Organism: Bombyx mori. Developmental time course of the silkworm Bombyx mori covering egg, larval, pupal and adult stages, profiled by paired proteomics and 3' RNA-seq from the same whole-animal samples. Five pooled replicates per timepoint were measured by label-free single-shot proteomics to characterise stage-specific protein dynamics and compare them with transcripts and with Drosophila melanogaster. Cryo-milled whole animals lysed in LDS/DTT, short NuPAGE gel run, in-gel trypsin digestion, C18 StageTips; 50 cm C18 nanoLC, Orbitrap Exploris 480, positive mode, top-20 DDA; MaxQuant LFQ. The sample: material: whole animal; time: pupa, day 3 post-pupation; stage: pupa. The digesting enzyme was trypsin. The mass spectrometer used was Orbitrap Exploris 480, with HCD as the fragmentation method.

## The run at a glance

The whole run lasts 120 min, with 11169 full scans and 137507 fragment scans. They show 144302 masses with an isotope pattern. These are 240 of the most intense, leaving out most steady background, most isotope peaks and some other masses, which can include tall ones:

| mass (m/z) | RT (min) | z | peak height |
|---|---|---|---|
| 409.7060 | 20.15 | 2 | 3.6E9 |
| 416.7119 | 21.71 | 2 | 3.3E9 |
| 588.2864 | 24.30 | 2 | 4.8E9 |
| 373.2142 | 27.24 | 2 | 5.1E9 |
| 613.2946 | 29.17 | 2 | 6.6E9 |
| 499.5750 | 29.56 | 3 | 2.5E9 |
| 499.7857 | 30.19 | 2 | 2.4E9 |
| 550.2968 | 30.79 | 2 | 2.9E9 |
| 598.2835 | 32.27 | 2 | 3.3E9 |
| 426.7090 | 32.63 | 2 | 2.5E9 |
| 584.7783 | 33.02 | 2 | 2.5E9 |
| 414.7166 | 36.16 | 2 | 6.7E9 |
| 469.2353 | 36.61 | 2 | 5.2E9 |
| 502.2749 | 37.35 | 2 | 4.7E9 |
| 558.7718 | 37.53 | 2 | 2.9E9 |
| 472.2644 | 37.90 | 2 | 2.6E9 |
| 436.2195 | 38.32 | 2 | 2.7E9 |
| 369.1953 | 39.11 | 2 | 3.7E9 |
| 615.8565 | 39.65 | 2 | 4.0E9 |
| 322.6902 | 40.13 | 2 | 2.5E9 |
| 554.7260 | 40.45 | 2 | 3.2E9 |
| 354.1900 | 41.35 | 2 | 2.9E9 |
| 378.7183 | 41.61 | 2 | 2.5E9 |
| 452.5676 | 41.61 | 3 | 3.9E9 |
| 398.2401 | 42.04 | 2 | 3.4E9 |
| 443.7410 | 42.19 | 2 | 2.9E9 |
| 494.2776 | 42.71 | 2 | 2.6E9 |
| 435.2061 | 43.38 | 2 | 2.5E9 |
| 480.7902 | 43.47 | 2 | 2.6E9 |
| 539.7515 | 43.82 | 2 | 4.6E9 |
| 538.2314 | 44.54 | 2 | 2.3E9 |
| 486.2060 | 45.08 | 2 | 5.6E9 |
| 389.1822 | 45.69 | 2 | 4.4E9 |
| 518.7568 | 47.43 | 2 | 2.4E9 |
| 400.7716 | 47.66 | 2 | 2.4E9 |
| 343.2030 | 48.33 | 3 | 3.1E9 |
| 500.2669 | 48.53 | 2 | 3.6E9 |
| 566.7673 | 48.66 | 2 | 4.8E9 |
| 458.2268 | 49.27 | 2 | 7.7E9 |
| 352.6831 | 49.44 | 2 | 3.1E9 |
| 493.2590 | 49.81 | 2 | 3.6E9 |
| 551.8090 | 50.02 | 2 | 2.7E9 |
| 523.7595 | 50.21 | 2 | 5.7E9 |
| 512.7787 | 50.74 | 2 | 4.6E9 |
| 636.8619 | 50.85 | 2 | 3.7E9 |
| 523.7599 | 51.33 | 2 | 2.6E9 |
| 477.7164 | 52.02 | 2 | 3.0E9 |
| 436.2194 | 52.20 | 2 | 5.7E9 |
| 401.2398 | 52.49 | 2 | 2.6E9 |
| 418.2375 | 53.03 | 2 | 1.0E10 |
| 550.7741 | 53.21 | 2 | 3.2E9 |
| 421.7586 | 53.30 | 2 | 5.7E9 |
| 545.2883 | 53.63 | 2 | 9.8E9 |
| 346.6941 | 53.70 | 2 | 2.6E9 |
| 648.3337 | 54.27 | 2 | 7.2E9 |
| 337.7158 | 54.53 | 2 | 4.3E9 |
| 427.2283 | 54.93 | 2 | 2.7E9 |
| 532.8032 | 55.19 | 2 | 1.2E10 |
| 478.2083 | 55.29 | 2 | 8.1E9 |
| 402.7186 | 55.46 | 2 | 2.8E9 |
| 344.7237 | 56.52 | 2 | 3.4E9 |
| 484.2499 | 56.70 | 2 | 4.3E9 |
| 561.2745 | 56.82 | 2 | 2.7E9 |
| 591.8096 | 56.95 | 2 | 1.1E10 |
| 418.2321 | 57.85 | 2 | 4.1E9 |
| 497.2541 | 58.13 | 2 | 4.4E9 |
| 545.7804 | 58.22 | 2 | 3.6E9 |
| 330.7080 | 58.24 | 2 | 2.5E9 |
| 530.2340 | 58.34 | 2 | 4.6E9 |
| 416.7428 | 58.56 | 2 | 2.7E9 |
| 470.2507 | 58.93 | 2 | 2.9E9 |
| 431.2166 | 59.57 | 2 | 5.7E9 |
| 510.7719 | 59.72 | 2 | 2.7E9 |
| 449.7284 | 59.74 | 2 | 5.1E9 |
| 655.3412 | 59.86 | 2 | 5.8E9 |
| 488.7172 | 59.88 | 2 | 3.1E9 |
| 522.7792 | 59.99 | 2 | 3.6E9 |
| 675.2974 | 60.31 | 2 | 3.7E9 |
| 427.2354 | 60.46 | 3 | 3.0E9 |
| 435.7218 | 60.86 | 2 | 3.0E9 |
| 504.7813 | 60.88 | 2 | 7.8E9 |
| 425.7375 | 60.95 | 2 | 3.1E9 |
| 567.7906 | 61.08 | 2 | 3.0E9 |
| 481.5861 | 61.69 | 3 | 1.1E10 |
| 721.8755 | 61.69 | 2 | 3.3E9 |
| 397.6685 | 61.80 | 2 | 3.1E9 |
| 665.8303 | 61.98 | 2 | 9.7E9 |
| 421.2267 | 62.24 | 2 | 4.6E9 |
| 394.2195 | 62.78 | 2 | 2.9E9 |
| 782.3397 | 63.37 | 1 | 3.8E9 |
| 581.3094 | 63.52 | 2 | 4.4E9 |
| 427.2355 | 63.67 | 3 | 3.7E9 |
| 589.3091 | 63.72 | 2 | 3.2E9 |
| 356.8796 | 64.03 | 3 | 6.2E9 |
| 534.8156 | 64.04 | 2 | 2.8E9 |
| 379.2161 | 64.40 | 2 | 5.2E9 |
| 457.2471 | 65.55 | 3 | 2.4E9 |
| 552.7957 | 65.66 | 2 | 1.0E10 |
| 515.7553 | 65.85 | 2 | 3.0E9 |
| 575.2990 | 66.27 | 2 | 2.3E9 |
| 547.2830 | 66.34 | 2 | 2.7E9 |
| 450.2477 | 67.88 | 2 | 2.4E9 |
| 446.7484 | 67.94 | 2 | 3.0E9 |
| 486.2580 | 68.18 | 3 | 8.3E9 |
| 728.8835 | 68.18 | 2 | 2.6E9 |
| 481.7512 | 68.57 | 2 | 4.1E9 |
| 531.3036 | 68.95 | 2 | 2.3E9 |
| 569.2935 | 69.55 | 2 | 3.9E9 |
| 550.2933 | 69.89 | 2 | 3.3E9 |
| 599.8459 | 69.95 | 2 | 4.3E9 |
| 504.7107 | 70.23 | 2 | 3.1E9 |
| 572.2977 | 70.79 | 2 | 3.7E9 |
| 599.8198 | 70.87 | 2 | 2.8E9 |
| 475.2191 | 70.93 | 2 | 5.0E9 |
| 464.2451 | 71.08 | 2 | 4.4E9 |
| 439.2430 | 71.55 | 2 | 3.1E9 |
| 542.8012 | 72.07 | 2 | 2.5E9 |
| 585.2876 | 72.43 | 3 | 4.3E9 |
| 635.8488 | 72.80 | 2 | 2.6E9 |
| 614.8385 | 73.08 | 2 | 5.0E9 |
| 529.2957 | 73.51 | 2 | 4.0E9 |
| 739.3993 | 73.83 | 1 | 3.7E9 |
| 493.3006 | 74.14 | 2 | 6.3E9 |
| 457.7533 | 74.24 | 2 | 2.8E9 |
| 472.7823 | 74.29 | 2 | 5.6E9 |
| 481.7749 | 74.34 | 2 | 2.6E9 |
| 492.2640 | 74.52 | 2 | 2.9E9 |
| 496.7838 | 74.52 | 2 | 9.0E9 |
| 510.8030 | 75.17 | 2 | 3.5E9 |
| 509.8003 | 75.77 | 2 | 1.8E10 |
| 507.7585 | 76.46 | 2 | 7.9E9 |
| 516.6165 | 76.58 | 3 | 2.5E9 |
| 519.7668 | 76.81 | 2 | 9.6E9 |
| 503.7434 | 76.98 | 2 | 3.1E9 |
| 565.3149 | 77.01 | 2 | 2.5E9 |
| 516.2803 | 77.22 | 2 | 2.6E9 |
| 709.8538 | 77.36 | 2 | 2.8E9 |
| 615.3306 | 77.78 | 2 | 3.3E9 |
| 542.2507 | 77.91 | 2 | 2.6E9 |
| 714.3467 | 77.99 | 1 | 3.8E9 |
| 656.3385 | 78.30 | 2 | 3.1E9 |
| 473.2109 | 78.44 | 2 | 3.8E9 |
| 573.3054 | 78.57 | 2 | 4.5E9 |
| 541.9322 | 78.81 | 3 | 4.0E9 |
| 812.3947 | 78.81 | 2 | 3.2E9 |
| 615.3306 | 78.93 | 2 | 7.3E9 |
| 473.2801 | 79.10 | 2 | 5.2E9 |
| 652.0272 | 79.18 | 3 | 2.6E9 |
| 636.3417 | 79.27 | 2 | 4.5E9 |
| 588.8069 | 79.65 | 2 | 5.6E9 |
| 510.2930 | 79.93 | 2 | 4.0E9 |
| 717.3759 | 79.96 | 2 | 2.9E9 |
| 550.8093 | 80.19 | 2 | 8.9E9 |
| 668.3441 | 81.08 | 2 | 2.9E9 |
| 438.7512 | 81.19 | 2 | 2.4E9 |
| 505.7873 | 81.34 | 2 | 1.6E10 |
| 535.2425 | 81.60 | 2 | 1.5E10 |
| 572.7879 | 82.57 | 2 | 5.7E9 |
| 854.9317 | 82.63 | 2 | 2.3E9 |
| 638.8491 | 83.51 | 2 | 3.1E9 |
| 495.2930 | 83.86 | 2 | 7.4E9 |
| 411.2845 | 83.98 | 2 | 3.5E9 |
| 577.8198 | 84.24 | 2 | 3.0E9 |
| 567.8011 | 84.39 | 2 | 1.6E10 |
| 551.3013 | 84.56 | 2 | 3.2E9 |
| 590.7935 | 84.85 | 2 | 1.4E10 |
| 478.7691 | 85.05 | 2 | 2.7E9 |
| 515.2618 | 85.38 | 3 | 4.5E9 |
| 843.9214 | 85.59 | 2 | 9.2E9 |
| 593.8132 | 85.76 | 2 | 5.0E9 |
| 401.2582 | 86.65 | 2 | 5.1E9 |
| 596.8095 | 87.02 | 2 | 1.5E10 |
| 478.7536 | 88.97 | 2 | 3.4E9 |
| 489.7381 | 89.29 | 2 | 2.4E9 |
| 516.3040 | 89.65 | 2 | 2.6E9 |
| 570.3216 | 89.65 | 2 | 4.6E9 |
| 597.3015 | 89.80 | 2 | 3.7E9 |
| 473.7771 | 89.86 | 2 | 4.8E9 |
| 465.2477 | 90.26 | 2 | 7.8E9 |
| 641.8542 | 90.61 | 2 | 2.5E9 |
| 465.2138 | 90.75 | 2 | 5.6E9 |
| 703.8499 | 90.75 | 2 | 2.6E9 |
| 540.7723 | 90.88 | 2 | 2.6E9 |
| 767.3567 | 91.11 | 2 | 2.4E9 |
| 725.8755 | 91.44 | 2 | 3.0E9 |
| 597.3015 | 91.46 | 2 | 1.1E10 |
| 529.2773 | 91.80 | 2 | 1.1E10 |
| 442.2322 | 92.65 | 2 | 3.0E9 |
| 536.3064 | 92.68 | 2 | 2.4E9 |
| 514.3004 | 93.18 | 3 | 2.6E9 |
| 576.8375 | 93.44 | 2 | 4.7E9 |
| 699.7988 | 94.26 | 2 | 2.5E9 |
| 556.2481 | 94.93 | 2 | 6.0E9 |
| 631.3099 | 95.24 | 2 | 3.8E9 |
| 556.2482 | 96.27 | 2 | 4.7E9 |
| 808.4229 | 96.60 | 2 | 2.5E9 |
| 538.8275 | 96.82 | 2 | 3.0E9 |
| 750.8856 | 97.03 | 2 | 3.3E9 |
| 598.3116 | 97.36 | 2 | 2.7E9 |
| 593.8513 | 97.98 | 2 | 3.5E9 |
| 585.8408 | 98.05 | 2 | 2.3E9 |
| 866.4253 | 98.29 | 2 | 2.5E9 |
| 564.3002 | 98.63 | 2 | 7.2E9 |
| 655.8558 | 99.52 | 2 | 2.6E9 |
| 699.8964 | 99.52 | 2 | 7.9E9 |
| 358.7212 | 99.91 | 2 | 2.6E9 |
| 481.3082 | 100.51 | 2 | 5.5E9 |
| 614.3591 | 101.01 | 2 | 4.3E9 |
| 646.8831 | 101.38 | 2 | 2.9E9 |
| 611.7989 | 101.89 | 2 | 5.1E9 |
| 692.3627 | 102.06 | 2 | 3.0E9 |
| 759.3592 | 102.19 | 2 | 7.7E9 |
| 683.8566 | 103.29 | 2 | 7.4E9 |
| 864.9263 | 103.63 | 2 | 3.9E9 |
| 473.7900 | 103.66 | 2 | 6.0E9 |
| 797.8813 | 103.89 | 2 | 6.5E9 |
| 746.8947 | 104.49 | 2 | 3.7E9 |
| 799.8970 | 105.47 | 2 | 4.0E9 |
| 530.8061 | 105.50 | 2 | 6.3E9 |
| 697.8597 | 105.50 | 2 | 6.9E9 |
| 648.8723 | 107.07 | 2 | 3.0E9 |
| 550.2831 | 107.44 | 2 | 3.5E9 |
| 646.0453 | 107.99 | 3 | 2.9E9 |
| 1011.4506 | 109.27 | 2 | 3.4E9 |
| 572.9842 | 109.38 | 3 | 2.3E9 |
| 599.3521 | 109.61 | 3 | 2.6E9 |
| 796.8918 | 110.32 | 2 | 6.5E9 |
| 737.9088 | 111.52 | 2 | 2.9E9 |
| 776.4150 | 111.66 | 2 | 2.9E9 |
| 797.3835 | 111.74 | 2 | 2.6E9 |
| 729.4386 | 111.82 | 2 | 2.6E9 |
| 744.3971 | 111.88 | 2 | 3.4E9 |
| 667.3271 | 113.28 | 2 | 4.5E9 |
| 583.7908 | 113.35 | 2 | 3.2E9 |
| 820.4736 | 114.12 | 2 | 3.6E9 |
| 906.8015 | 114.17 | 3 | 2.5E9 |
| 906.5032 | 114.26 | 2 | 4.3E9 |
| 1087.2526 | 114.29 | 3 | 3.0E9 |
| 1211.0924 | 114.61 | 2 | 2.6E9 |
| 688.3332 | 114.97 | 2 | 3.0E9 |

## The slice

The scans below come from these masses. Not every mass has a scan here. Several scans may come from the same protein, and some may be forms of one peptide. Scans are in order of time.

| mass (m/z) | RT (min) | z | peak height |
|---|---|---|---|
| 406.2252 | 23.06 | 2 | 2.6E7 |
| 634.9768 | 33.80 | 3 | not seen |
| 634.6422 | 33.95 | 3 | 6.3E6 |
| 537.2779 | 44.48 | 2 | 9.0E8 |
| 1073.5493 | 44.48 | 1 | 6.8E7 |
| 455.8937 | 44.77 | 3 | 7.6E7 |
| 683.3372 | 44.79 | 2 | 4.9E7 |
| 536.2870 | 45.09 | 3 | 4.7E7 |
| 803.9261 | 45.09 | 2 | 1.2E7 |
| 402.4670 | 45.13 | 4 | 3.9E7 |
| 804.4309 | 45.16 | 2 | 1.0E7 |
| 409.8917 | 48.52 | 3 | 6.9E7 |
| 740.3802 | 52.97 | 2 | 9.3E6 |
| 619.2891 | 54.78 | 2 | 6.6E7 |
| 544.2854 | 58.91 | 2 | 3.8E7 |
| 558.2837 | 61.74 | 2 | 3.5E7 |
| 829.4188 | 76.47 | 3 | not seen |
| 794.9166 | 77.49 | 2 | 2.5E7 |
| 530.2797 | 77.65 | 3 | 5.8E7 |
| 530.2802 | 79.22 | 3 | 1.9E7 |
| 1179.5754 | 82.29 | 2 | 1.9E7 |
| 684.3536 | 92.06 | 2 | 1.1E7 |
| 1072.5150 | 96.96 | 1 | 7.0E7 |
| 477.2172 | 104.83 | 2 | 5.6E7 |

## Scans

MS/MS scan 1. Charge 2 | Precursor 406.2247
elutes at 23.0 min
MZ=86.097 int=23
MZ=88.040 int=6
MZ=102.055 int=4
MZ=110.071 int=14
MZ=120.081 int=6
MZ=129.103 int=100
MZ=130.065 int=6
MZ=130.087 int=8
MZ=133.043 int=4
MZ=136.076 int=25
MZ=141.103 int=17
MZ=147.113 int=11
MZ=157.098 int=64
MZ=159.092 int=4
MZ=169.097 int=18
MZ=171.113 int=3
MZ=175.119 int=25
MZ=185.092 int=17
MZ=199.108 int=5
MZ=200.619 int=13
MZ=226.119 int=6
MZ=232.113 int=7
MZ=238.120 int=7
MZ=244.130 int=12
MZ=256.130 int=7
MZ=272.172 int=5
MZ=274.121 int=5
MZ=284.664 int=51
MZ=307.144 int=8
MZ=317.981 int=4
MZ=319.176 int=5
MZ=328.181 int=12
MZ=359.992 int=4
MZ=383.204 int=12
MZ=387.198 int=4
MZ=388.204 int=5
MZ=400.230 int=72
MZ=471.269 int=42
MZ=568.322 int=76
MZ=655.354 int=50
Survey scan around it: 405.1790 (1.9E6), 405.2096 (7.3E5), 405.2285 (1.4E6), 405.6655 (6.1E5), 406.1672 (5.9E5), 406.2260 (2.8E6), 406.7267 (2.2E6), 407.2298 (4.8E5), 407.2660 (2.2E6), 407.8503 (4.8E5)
Peak annotations: 175.119 -> y1, 400.230 -> y3, 471.269 -> y4, 568.322 -> y5, 284.664 -> y5(2+), 655.354 -> y6, 328.181 -> y6(2+), 157.098 -> b2, 244.130 -> b3, 383.204 -> y3-17, 319.176 -> y6-18(2+), 226.119 -> b3-18, 129.103 -> a2, 141.103 -> int PA-28, 169.097 -> int PA, 185.092 -> int SP, 238.120 -> int SPA-18, 256.130 -> int SPA
Shortlist: {"GVSPAPQR": "confident"}
Protein: Myosin heavy chain, muscle (A0A8R2LWM4)

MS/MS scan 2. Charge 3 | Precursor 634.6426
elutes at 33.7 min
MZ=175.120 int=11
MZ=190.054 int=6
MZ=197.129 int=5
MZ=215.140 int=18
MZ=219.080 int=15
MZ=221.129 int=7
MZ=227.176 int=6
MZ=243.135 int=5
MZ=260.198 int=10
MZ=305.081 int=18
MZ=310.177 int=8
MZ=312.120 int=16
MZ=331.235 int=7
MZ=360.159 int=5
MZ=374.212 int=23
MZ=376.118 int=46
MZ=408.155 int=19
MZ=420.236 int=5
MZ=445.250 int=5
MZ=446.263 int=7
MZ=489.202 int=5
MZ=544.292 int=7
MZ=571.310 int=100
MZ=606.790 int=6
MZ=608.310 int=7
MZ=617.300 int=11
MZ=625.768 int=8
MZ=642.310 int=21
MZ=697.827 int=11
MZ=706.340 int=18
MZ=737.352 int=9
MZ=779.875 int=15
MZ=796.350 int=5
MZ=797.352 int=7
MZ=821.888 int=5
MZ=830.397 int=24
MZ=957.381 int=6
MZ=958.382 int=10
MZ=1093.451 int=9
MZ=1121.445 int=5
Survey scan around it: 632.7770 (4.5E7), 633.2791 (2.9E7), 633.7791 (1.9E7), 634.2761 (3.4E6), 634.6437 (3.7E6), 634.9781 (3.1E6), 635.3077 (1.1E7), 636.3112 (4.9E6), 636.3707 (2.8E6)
Peak annotations: 175.120 -> y1, 420.236 -> y6(2+), 606.790 -> y9(2+), 642.310 -> y10(2+), 706.340 -> y11(2+), 779.875 -> y12(2+), 830.397 -> y13(2+), 243.135 -> b2, 697.827 -> y11-17(2+), 821.888 -> y13-17(2+), 215.140 -> a2
Shortlist: {"ELTFQAEEDRKNHER": "confident"}
Protein: Myosin heavy chain, muscle (A0A8R2LWM4)

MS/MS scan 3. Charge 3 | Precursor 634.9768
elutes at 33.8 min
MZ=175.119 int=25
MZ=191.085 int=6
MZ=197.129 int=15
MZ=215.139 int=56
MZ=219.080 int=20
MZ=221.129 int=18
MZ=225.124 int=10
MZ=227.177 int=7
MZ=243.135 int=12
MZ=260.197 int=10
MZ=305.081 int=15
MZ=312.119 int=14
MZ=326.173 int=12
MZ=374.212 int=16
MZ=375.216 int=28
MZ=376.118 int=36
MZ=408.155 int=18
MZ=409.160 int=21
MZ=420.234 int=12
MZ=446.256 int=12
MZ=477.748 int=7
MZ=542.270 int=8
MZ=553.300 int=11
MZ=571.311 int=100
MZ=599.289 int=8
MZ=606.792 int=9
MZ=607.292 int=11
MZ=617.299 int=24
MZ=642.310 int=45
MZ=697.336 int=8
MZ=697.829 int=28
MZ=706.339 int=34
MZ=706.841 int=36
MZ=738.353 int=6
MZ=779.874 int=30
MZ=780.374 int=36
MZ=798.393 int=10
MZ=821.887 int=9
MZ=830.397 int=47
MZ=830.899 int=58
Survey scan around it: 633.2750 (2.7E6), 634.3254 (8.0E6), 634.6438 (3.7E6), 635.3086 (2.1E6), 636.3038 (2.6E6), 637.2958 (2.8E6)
Peak annotations: 175.119 -> y1, 420.234 -> y6(2+), 477.748 -> y7(2+), 542.270 -> y8(2+), 606.792 -> y9(2+), 642.310 -> y10(2+), 706.339 -> y11(2+), 779.874 -> y12(2+), 830.397 -> y13(2+), 243.135 -> b2, 697.336 -> y11-18(2+), 697.829 -> y11-17(2+), 821.887 -> y13-17(2+), 225.124 -> b2-18, 326.173 -> b3-18, 215.139 -> a2, 607.292 -> y9(2+) isotope, 706.841 -> y11(2+) isotope, 780.374 -> y12(2+) isotope, 830.899 -> y13(2+) isotope
Shortlist: {"ELTFQAEEDRKNHER selected as M+1": "confident"}
Protein: Myosin heavy chain, muscle (A0A8R2LWM4)

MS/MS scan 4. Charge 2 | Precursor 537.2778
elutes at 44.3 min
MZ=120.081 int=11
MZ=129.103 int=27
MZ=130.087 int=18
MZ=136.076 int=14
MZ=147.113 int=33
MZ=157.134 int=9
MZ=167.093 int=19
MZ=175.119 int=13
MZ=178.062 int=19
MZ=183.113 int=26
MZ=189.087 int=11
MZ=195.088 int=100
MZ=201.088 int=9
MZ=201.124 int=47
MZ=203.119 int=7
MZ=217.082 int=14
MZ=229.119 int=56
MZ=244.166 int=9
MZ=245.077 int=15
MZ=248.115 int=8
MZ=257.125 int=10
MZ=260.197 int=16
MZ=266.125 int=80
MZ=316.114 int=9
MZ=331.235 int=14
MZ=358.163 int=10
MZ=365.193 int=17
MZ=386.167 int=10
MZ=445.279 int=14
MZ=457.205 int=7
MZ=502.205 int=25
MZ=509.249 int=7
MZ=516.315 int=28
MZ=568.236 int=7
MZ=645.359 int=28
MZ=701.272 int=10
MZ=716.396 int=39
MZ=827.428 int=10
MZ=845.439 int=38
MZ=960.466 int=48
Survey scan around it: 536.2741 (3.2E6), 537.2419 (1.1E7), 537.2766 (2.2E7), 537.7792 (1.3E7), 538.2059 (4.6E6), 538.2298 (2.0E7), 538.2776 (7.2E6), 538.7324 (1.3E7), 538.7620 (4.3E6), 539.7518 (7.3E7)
Peak annotations: 147.113 -> y1, 260.197 -> y2, 331.235 -> y3, 445.279 -> y4, 516.315 -> y5, 645.359 -> y6, 716.396 -> y7, 845.439 -> y8, 960.466 -> y9, 229.119 -> b2, 358.163 -> b3, 129.103 -> y1-18, 130.087 -> y1-17, 827.428 -> y8-18, 201.124 -> a2, 201.088 -> int EA, 217.082 -> int DE-28, 245.077 -> int DE, 257.125 -> int ANA, 316.114 -> int DEA, 386.167 -> int AEAN
Shortlist: {"LDEAEANALK": "confident"}
Protein: Myosin heavy chain, muscle (A0A8R2LWM4)

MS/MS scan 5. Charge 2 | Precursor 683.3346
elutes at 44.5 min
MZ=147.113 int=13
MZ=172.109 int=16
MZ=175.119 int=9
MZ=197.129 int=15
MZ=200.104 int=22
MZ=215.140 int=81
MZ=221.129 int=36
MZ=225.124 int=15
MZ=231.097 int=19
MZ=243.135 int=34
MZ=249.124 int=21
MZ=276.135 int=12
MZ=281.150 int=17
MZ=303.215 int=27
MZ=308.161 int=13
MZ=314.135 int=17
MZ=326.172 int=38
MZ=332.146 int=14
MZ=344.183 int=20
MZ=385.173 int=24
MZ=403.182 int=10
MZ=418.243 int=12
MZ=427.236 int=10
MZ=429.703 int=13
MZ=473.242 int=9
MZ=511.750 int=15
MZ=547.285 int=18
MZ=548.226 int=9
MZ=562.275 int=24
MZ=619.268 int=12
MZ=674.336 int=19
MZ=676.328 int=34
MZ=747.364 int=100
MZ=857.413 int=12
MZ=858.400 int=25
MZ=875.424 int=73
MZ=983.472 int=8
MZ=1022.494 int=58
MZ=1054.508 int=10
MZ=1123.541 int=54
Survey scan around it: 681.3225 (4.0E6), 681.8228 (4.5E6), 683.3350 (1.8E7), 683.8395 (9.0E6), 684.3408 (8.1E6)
Compared with scan 2, this peptide measures about 536.25 Da lighter. Recurring here: scan 2's b2. Shifted by that mass, divided by the ion's charge: that scan's y12(2+) to 511.750 (y8(2+) here), y13(2+) to 562.275 (y9(2+) here).
Peak annotations: 147.113 -> y1, 303.215 -> y2, 418.243 -> y3, 547.285 -> y4, 676.328 -> y5, 747.364 -> y6, 875.424 -> y7, 1022.494 -> y8, 511.750 -> y8(2+), 1123.541 -> y9, 562.275 -> y9(2+), 243.135 -> b2, 344.183 -> b3, 857.413 -> y7-18, 858.400 -> y7-17, 429.703 -> y7-17(2+), 225.124 -> b2-18, 326.172 -> b3-18, 473.242 -> b4-18, 215.140 -> a2, 674.336 -> precursor-18(2+), 172.109 -> int QA-28, 200.104 -> int QA, 221.129 -> int TF-28, 249.124 -> int TF, 276.135 -> int FQ
Shortlist: {"ELTFQAEEDRK": "confident"}
Protein: Myosin heavy chain, muscle (A0A8R2LWM4)

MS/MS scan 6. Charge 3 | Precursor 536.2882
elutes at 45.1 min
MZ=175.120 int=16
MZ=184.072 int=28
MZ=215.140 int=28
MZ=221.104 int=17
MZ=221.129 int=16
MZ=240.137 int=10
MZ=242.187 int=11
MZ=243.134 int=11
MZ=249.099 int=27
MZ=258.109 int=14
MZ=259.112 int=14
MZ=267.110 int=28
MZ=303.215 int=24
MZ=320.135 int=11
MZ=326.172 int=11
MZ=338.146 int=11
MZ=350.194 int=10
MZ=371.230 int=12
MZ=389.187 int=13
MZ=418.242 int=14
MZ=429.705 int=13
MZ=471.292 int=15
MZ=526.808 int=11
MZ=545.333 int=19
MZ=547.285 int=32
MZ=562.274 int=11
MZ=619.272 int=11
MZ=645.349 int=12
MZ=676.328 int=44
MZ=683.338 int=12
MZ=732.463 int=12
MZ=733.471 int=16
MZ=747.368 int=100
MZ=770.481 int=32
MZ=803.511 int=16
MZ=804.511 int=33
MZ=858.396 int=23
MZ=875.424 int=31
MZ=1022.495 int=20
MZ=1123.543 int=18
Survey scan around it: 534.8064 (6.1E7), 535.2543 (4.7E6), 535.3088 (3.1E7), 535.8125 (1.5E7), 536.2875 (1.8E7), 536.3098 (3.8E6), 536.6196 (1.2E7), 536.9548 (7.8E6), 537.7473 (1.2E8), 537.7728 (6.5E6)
Compared with scan 5, the neutral mass is about 241.19 Da heavier. The peaks in common include scan 5's y3, y4, y5, y6, y7, y8, y9 and y9(2+).
Peak annotations: 303.215 -> y2, 418.242 -> y3, 547.285 -> y4, 676.328 -> y5, 747.368 -> y6, 875.424 -> y7, 1022.495 -> y8, 1123.543 -> y9, 562.274 -> y9(2+), 683.338 -> y11(2+), 242.187 -> b2, 371.230 -> b3, 858.396 -> y7-17, 429.705 -> y7-17(2+), 215.140 -> int LT, 243.134 -> int EL
Shortlist: {"IKELTFQAEEDRK": "confident"}
Protein: Myosin heavy chain, muscle (A0A8R2LWM4)

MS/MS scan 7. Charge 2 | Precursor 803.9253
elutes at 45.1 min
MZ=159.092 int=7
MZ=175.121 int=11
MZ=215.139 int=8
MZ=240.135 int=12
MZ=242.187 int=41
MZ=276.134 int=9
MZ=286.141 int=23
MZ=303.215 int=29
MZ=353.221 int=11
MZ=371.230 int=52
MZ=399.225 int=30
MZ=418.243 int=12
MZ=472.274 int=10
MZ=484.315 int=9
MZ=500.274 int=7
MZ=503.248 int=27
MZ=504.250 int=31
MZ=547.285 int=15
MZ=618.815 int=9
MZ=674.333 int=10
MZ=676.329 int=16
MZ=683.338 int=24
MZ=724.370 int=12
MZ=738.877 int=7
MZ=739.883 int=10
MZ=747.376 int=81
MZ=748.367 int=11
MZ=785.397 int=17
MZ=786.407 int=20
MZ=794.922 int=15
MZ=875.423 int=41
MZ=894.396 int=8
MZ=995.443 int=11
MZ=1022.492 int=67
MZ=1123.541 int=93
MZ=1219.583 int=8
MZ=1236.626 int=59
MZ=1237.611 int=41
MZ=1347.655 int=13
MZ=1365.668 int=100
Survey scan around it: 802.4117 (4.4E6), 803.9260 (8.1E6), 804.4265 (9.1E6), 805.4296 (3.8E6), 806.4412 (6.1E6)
The same neutral mass as scan 6, at another charge and at about the same time. Shared peaks include that scan's y2, y3, y4, y5, y7, y8, y9 and y11(2+).
Peak annotations: 303.215 -> y2, 418.243 -> y3, 547.285 -> y4, 676.329 -> y5, 875.423 -> y7, 1022.492 -> y8, 1123.541 -> y9, 1236.626 -> y10, 618.815 -> y10(2+), 1365.668 -> y11, 683.338 -> y11(2+), 242.187 -> b2, 371.230 -> b3, 484.315 -> b4, 1347.655 -> y11-18, 674.333 -> y11-18(2+), 738.877 -> y12-17(2+), 353.221 -> b3-18, 794.922 -> precursor-18(2+), 215.139 -> int LT, 276.134 -> int FQ
Shortlist: {"IKELTFQAEEDRK": "confident"}
Protein: Myosin heavy chain, muscle (A0A8R2LWM4)

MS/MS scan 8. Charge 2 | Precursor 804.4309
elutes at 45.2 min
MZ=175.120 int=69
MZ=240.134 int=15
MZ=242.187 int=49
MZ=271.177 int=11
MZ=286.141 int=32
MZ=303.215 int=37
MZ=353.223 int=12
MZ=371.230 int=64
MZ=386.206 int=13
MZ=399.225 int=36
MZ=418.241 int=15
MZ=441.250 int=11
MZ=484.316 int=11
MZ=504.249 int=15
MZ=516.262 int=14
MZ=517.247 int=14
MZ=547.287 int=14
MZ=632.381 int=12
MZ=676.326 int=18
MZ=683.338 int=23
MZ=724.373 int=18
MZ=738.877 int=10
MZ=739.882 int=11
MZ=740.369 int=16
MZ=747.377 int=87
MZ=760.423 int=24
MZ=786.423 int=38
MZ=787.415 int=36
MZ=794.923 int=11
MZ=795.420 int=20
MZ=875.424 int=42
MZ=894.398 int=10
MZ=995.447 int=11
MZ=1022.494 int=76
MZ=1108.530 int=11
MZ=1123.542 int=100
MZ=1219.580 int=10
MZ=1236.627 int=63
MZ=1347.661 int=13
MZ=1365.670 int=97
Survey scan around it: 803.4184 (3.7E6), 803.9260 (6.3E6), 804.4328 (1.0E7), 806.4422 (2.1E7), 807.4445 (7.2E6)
Peak annotations: 303.215 -> y2, 418.241 -> y3, 547.287 -> y4, 676.326 -> y5, 875.424 -> y7, 1022.494 -> y8, 1123.542 -> y9, 1236.627 -> y10, 1365.670 -> y11, 683.338 -> y11(2+), 242.187 -> b2, 371.230 -> b3, 484.316 -> b4, 1347.661 -> y11-18, 738.877 -> y12-17(2+), 353.223 -> b3-18, 794.923 -> precursor-18(2+), 795.420 -> precursor-17(2+)
Shortlist: {"IKELTFQAEEDRK selected as M+1": "confident"}
Protein: Myosin heavy chain, muscle (A0A8R2LWM4)

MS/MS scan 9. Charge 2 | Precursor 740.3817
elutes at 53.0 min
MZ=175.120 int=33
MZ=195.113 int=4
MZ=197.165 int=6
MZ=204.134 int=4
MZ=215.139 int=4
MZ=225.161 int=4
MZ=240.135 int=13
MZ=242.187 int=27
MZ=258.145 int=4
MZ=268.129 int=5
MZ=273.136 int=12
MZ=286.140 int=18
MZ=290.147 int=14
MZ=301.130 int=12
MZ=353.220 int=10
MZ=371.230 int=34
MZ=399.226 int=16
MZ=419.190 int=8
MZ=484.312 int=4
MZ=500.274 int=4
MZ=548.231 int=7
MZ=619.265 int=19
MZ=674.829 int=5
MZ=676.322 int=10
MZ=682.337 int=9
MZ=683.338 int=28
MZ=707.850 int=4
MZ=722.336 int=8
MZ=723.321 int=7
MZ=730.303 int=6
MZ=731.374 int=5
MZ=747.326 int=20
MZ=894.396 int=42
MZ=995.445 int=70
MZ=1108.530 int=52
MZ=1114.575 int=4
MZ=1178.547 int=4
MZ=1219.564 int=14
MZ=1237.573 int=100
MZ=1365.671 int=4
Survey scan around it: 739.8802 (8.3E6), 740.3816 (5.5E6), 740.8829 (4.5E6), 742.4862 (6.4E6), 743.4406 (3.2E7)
Peak annotations: 175.120 -> y1, 290.147 -> y2, 419.190 -> y3, 548.231 -> y4, 619.265 -> y5, 747.326 -> y6, 894.396 -> y7, 995.445 -> y8, 1108.530 -> y9, 1237.573 -> y10, 1365.671 -> y11, 683.338 -> y11(2+), 242.187 -> b2, 371.230 -> b3, 484.312 -> b4, 730.303 -> y6-17, 1219.564 -> y10-18, 674.829 -> y11-17(2+), 225.161 -> b2-17, 353.220 -> b3-18, 731.374 -> precursor-17(2+), 215.139 -> int LT, 240.135 -> int KE-18, 258.145 -> int KE
Shortlist: {"IKELTFQAEEDR selected as M+1": "confident"}
Protein: Myosin heavy chain, muscle (A0A8R2LWM4)

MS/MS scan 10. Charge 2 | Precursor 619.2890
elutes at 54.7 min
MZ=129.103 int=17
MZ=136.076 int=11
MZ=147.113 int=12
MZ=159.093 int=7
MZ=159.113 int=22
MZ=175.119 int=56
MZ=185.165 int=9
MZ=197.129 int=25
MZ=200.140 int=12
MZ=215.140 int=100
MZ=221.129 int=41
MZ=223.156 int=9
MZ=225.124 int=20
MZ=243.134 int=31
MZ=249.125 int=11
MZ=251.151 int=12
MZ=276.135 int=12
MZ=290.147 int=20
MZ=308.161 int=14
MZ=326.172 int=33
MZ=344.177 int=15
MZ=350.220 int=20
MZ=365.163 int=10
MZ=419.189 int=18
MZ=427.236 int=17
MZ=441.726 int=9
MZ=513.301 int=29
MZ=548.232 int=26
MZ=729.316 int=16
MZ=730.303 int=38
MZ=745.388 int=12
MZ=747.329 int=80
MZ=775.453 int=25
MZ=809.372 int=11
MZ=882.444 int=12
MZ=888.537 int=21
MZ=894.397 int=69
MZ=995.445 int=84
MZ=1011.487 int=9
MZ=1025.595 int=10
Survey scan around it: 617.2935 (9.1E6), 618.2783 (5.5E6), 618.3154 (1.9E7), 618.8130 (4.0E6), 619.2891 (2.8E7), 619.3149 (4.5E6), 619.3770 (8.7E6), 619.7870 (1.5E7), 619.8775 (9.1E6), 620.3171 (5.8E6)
Against scan 5, the neutral mass is about 128.09 Da lighter. Recurring here: that scan's b2. Shifted by that mass: scan 5's y2 to 175.119 (y1 here), y3 to 290.147 (y2 here), y4 to 419.189 (y3 here), y5 to 548.232 (y4 here), y7 to 747.329 (y6 here).
Peak annotations: 175.119 -> y1, 290.147 -> y2, 419.189 -> y3, 548.232 -> y4, 747.329 -> y6, 894.397 -> y7, 995.445 -> y8, 243.134 -> b2, 729.316 -> y6-18, 730.303 -> y6-17, 365.163 -> y6-18(2+), 225.124 -> b2-18, 326.172 -> b3-18, 215.140 -> a2, 221.129 -> int TF-28, 249.125 -> int TF, 276.135 -> int FQ
Shortlist: {"ELTFQAEEDR": "confident"}
Protein: Myosin heavy chain, muscle (A0A8R2LWM4)

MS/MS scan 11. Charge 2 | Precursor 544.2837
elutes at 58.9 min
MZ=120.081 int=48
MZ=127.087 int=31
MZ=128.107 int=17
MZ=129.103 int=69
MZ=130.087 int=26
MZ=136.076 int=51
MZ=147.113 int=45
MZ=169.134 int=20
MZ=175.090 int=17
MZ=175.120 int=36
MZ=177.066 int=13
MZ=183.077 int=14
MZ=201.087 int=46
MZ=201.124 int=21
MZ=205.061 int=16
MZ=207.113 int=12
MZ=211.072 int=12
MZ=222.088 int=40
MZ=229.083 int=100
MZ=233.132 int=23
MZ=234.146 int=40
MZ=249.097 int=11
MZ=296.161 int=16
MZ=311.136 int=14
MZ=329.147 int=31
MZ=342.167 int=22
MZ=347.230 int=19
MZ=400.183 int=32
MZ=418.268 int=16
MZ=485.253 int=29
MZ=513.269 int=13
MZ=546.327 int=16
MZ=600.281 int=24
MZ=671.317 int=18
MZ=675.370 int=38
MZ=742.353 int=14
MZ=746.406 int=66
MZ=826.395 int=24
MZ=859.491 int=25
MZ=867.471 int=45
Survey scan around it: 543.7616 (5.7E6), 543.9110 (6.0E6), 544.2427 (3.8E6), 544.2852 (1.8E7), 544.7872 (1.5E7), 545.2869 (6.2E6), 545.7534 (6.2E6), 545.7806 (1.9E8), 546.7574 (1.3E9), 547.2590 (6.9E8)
Peak annotations: 147.113 -> y1, 234.146 -> y2, 347.230 -> y3, 418.268 -> y4, 546.327 -> y5, 675.370 -> y6, 746.406 -> y7, 859.491 -> y8, 229.083 -> b2, 342.167 -> b3, 129.103 -> y1-18, 130.087 -> y1-17, 211.072 -> b2-18, 201.087 -> a2, 201.124 -> int IS, 311.136 -> int AEQ-18, 329.147 -> int AEQ, 400.183 -> int AEQA
Shortlist: {"[Acetyl]-ADLAEQAISK": "leaning"}
Protein: Myosin heavy chain, muscle (A0A8R2LWM4), if the peptide is right

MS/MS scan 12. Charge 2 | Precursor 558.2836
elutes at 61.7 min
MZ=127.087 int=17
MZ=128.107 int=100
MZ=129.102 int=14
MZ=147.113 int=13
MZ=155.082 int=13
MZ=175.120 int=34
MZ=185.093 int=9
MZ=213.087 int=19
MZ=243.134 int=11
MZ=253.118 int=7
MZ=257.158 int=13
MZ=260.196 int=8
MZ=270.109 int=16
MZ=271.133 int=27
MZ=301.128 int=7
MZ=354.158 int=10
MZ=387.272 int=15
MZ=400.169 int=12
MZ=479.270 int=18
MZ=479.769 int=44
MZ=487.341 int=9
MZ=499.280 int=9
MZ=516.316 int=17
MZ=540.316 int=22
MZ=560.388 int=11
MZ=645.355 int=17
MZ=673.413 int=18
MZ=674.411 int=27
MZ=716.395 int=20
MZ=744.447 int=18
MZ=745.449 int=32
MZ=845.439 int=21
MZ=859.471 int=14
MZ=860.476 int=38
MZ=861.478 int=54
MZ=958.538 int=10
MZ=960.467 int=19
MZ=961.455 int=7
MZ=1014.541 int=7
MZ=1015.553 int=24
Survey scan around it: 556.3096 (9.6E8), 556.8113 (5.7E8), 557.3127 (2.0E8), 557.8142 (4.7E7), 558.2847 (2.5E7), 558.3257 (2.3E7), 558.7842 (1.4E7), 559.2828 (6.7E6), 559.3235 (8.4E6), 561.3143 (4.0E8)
Compared with scan 4, this peptide measures about 42.01 Da heavier. Shared peaks include that scan's y1, y2, y5, y6, y7, y8 and y9. Moved by the same mass: scan 4's b2 to 271.133, b3 to 400.169.
Peak annotations: 147.113 -> y1, 260.196 -> y2, 516.316 -> y5, 645.355 -> y6, 716.395 -> y7, 845.439 -> y8, 960.467 -> y9, 271.133 -> b2, 400.169 -> b3, 129.102 -> y1-18, 253.118 -> b2-18, 128.107 -> a1, 243.134 -> a2
Shortlist: {"[Acetyl]-LDEAEANALK": "fairly confident"}
Protein: Myosin heavy chain, muscle (A0A8R2LWM4)

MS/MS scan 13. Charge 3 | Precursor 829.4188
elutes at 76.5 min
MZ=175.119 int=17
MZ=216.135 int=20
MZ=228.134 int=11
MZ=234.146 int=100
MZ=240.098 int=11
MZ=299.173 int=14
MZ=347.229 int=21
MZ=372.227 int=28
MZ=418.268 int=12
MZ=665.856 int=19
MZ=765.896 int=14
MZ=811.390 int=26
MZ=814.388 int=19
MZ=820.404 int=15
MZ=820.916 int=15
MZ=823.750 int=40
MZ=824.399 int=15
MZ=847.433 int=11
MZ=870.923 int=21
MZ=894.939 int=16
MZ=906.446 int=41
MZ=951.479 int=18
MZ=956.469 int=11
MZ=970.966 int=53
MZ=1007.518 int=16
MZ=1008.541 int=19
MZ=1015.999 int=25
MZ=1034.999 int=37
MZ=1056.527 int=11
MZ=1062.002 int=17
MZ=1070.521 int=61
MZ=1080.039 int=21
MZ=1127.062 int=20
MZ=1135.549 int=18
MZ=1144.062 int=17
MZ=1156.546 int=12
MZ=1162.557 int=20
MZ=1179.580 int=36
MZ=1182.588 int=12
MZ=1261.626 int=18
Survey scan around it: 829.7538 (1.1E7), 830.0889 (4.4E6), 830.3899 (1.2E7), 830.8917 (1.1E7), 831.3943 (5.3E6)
Peak annotations: 234.146 -> y2, 347.229 -> y3, 418.268 -> y4, 665.856 -> y12(2+), 765.896 -> y14(2+), 894.939 -> y16(2+), 951.479 -> y17(2+), 1015.999 -> y18(2+), 1080.039 -> y19(2+), 1144.062 -> y20(2+), 1179.580 -> y21(2+), 956.469 -> b8, 1156.546 -> b10, 814.388 -> b14(2+), 870.923 -> b15(2+), 906.446 -> b16(2+), 970.966 -> b17(2+), 1034.999 -> b18(2+), 1070.521 -> b19(2+), 1127.062 -> b20(2+), 216.135 -> y2-18, 1135.549 -> y20-17(2+), 1062.002 -> b19-17(2+), 823.750 -> precursor-17(3+)
Shortlist: {"KAQQELEEAEERADLAEQAISK": "confident"}
Protein: Myosin heavy chain, muscle (A0A8R2LWM4)

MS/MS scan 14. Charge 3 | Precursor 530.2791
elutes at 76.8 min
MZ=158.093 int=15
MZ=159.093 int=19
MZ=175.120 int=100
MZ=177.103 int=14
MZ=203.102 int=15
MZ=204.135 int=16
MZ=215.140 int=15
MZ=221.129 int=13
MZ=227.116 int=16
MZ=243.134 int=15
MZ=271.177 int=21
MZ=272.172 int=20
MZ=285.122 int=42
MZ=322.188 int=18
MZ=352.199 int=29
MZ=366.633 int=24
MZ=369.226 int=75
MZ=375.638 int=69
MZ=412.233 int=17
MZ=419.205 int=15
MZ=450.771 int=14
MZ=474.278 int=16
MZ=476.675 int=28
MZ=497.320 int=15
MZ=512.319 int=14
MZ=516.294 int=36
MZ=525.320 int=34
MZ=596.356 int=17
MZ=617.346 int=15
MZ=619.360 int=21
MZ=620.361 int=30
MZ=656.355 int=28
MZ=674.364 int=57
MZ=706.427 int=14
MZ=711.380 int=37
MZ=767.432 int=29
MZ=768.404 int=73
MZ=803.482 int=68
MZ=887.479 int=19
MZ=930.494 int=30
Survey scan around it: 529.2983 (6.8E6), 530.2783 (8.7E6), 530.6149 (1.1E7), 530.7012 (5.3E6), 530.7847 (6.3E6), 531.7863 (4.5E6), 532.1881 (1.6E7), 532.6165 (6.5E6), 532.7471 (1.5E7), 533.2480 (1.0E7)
Peak annotations: 175.120 -> y1, 272.172 -> y2, 369.226 -> y3, 516.294 -> y4, 617.346 -> y5, 674.364 -> y6, 412.233 -> b4, 525.320 -> b5, 596.356 -> b6, 711.380 -> b7, 768.404 -> b8, 158.093 -> y1-17, 352.199 -> y3-17, 656.355 -> y6-18, 227.116 -> b2-17, 497.320 -> a5
Shortlist: {"SRPALADGFGTFPPR": "confident"}
Protein: Myosin heavy chain, muscle (A0A8R2LWM4)

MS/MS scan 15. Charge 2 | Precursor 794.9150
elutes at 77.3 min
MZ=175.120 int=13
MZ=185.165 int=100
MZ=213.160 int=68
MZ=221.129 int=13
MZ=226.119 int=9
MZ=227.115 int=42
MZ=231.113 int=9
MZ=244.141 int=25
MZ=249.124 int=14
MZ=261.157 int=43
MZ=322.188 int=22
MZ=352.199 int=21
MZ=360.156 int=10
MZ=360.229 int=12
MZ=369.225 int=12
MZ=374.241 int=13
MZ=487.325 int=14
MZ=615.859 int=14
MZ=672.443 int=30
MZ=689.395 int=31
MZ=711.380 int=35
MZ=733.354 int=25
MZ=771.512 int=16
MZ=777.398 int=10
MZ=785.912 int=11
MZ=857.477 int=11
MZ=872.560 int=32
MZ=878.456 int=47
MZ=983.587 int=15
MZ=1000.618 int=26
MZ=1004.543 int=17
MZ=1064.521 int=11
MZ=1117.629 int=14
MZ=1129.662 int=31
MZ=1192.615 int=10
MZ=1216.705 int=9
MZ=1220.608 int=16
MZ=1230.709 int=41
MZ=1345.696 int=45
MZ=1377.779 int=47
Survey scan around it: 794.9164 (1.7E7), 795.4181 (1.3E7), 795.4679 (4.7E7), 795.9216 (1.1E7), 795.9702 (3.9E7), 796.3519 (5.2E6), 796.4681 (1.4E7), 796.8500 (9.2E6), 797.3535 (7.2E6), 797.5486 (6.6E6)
The same neutral mass as scan 14, at another charge and at about the same time. Recurring here: scan 14's b7, y1 and y3.
Peak annotations: 175.120 -> y1, 369.225 -> y3, 878.456 -> y8, 1064.521 -> y10, 1345.696 -> y13, 244.141 -> b2, 711.380 -> b7, 1220.608 -> b12, 352.199 -> y3-17, 227.115 -> b2-17, 1192.615 -> a12, 785.912 -> precursor-18(2+)
Shortlist: {"SRPALADGFGTFPPR": "fairly confident"}
Protein: Myosin heavy chain, muscle (A0A8R2LWM4)

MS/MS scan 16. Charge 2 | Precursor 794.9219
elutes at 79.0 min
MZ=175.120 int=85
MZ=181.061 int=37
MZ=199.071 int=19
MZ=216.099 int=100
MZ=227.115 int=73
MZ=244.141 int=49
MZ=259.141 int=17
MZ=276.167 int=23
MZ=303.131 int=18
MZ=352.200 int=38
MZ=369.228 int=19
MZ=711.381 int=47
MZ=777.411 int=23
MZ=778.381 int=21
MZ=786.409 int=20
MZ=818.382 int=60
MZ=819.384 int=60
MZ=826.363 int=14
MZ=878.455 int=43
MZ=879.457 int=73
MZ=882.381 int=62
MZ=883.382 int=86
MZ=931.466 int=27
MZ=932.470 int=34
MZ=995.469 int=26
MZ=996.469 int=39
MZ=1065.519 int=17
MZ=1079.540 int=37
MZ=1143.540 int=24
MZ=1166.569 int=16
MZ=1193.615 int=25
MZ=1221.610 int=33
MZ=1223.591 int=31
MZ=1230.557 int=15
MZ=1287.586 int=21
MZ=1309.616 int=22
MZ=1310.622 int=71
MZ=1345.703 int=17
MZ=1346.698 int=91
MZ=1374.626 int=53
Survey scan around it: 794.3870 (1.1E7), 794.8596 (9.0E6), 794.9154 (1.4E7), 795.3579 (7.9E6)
The same neutral mass as scan 14, in a different charge state, but 2 min later. Shared peaks include scan 14's b7, y1 and y3.
Peak annotations: 175.120 -> y1, 369.228 -> y3, 878.455 -> y8, 1345.703 -> y13, 244.141 -> b2, 711.381 -> b7, 352.200 -> y3-17, 227.115 -> b2-17, 786.409 -> precursor-17(2+)
Shortlist: {"SRPALADGFGTFPPR": "fairly confident"}
Protein: Myosin heavy chain, muscle (A0A8R2LWM4)

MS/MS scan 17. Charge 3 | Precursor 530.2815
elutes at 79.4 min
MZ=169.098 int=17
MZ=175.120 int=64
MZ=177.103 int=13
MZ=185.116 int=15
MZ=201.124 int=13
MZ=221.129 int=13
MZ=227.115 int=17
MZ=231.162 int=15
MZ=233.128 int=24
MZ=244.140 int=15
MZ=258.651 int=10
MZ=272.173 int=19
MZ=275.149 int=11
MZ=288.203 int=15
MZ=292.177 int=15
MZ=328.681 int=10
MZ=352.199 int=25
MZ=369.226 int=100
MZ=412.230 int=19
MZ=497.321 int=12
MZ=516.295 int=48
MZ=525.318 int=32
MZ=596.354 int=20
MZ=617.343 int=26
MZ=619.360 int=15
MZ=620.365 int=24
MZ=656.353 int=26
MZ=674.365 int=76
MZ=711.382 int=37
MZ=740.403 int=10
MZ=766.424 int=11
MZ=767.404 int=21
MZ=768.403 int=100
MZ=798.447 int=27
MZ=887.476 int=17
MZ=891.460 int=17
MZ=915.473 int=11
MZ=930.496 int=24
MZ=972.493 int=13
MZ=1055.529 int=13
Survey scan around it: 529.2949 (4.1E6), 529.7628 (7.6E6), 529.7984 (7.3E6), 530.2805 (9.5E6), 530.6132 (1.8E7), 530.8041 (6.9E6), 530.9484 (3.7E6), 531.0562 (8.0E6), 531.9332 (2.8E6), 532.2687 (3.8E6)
Same neutral mass as scan 16, at another charge and at about the same time. Shared peaks include that scan's b2, b7, y1 and y3.
Peak annotations: 175.120 -> y1, 272.173 -> y2, 369.226 -> y3, 185.116 -> y3(2+), 516.295 -> y4, 258.651 -> y4(2+), 617.343 -> y5, 674.365 -> y6, 244.140 -> b2, 412.230 -> b4, 525.318 -> b5, 596.354 -> b6, 711.382 -> b7, 768.403 -> b8, 915.473 -> b9, 972.493 -> b10, 352.199 -> y3-17, 656.353 -> y6-18, 328.681 -> y6-18(2+), 227.115 -> b2-17, 1055.529 -> b11-18, 497.321 -> a5, 740.403 -> a8, 887.476 -> a9, 169.098 -> int PA
Shortlist: {"SRPALADGFGTFPPR": "confident"}
Protein: Myosin heavy chain, muscle (A0A8R2LWM4)

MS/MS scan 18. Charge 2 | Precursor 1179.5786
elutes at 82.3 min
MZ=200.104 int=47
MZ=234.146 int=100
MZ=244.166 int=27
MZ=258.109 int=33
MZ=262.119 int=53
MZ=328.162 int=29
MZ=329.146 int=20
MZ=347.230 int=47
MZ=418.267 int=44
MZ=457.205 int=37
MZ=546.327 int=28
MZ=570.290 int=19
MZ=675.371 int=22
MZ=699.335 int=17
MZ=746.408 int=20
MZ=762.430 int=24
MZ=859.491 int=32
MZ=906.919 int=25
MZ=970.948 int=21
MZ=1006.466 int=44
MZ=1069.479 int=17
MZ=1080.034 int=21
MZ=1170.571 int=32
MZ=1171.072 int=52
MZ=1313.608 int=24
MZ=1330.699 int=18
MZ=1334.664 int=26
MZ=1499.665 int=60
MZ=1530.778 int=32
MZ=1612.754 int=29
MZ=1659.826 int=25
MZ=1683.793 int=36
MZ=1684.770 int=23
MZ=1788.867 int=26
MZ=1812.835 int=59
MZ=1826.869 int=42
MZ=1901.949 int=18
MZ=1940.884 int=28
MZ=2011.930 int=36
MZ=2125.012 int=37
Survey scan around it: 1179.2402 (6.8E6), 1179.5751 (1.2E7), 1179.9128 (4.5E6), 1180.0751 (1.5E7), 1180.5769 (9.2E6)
Compared with scan 13, the neutral mass is about 128.09 Da lighter. Recurring here: that scan's y2, y3, y4 and y19(2+). Moved by the same mass, divided by the ion's charge: scan 13's b17(2+) to 906.919 (b16(2+) here), b18(2+) to 970.948 (b17(2+) here), b19(2+) to 1006.466 (b18(2+) here).
Peak annotations: 234.146 -> y2, 347.230 -> y3, 418.267 -> y4, 546.327 -> y5, 675.371 -> y6, 746.408 -> y7, 859.491 -> y8, 1330.699 -> y12, 1530.778 -> y14, 1659.826 -> y15, 1788.867 -> y16, 1901.949 -> y17, 1080.034 -> y19(2+), 200.104 -> b2, 328.162 -> b3, 457.205 -> b4, 570.290 -> b5, 699.335 -> b6, 1313.608 -> b11, 1499.665 -> b13, 1612.754 -> b14, 1683.793 -> b15, 1812.835 -> b16, 906.919 -> b16(2+), 1940.884 -> b17, 970.948 -> b17(2+), 2011.930 -> b18, 1006.466 -> b18(2+), 2125.012 -> b19, 1170.571 -> precursor-18(2+), 1171.072 -> precursor-17(2+), 258.109 -> int QE, 329.146 -> int AEQ
Shortlist: {"AQQELEEAEERADLAEQAISK": "confident"}
Protein: Myosin heavy chain, muscle (A0A8R2LWM4)

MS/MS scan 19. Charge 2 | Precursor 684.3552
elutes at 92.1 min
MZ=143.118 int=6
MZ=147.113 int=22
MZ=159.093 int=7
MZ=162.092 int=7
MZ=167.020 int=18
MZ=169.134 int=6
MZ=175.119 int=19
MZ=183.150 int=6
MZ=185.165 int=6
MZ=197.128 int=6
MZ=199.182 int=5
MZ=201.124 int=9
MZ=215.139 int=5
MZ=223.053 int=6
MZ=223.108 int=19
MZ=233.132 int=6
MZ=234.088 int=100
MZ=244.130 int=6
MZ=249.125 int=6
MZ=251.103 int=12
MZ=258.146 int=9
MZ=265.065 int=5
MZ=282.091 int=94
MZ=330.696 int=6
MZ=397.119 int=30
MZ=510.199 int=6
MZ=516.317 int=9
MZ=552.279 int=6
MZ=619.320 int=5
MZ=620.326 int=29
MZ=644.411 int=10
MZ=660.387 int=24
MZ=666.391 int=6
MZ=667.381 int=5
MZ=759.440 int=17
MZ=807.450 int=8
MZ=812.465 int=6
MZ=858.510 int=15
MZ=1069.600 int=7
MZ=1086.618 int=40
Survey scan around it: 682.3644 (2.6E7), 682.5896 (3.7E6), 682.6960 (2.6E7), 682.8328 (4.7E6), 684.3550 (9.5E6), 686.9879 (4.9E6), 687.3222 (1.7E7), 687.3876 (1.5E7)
Peak annotations: none
Shortlist: no confident match

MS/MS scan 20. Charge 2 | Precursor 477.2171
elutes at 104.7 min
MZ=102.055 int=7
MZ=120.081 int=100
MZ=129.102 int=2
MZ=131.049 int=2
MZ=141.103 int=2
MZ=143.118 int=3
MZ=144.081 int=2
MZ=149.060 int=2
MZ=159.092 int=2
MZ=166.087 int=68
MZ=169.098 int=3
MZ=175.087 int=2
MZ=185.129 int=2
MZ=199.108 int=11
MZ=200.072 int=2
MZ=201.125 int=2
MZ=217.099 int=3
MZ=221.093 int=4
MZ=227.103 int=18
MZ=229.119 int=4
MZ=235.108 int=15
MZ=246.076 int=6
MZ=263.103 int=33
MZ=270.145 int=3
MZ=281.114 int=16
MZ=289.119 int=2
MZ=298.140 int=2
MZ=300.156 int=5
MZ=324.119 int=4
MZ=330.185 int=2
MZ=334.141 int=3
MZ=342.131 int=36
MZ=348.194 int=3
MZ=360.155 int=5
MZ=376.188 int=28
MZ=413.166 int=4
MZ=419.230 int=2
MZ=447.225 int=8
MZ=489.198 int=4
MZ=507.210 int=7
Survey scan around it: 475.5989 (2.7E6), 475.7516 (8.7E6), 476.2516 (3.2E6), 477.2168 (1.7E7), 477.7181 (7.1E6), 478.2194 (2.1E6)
Peak annotations: 166.087 -> y1, 281.114 -> y2, 507.210 -> y4, 263.103 -> b2, 376.188 -> b3, 447.225 -> b4, 489.198 -> y4-18, 235.108 -> a2, 348.194 -> a3, 419.230 -> a4, 141.103 -> int AP-28, 169.098 -> int AP, 185.129 -> int LA, 199.108 -> int PE-28, 201.125 -> int DL-28, 227.103 -> int PE, 229.119 -> int DL, 298.140 -> int APE, 300.156 -> int DLA, 324.119 -> int PED-18, 342.131 -> int PED, 413.166 -> int APED, 102.055 -> imm E, 120.081 -> imm F
Shortlist: {"FDLAPEDF": "leaning"}
Protein: Myosin heavy chain, muscle (A0A8R2LWM4), if the peptide is right

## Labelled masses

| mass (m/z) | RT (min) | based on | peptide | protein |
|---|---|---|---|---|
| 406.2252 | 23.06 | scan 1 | GVSPAPQR | Myosin heavy chain, muscle (A0A8R2LWM4) |
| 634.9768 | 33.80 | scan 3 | ELTFQAEEDRKNHER selected as M+1 | Myosin heavy chain, muscle (A0A8R2LWM4) |
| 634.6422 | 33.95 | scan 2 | ELTFQAEEDRKNHER | Myosin heavy chain, muscle (A0A8R2LWM4) |
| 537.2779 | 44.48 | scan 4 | LDEAEANALK | Myosin heavy chain, muscle (A0A8R2LWM4) |
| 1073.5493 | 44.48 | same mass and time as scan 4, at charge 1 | LDEAEANALK | Myosin heavy chain, muscle (A0A8R2LWM4) |
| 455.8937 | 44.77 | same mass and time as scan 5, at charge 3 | ELTFQAEEDRK | Myosin heavy chain, muscle (A0A8R2LWM4) |
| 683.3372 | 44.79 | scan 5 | ELTFQAEEDRK | Myosin heavy chain, muscle (A0A8R2LWM4) |
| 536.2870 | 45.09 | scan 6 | IKELTFQAEEDRK | Myosin heavy chain, muscle (A0A8R2LWM4) |
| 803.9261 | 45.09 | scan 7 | IKELTFQAEEDRK | Myosin heavy chain, muscle (A0A8R2LWM4) |
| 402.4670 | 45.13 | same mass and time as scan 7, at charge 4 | IKELTFQAEEDRK | Myosin heavy chain, muscle (A0A8R2LWM4) |
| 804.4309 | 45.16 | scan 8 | IKELTFQAEEDRK selected as M+1 | Myosin heavy chain, muscle (A0A8R2LWM4) |
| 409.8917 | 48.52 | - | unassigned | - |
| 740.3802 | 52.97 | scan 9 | IKELTFQAEEDR selected as M+1 | Myosin heavy chain, muscle (A0A8R2LWM4) |
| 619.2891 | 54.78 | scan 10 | ELTFQAEEDR | Myosin heavy chain, muscle (A0A8R2LWM4) |
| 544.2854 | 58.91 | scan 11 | [Acetyl]-ADLAEQAISK (uncertain) | Myosin heavy chain, muscle (A0A8R2LWM4), if the peptide is right |
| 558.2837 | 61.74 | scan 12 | [Acetyl]-LDEAEANALK | Myosin heavy chain, muscle (A0A8R2LWM4) |
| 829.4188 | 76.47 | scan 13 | KAQQELEEAEERADLAEQAISK | Myosin heavy chain, muscle (A0A8R2LWM4) |
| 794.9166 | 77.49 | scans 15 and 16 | SRPALADGFGTFPPR | Myosin heavy chain, muscle (A0A8R2LWM4) |
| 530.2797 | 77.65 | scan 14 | SRPALADGFGTFPPR | Myosin heavy chain, muscle (A0A8R2LWM4) |
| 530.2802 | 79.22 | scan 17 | SRPALADGFGTFPPR | Myosin heavy chain, muscle (A0A8R2LWM4) |
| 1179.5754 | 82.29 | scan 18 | AQQELEEAEERADLAEQAISK | Myosin heavy chain, muscle (A0A8R2LWM4) |
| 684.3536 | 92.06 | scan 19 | unassigned | - |
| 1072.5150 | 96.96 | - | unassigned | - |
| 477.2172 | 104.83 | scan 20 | FDLAPEDF (uncertain) | Myosin heavy chain, muscle (A0A8R2LWM4), if the peptide is right |

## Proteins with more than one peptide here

- Scans 1, 2, 3, 4, 5, 6, 7, 8, 9, 10, 12, 13, 14, 15, 16, 17 and 18: 10 peptides of Myosin heavy chain, muscle (A0A8R2LWM4). These scans cover residues 1800-1809, 1850-1866, 1901-1922 and 1935-1957 of its 1965 residues. Scans 11 and 20 may belong here too.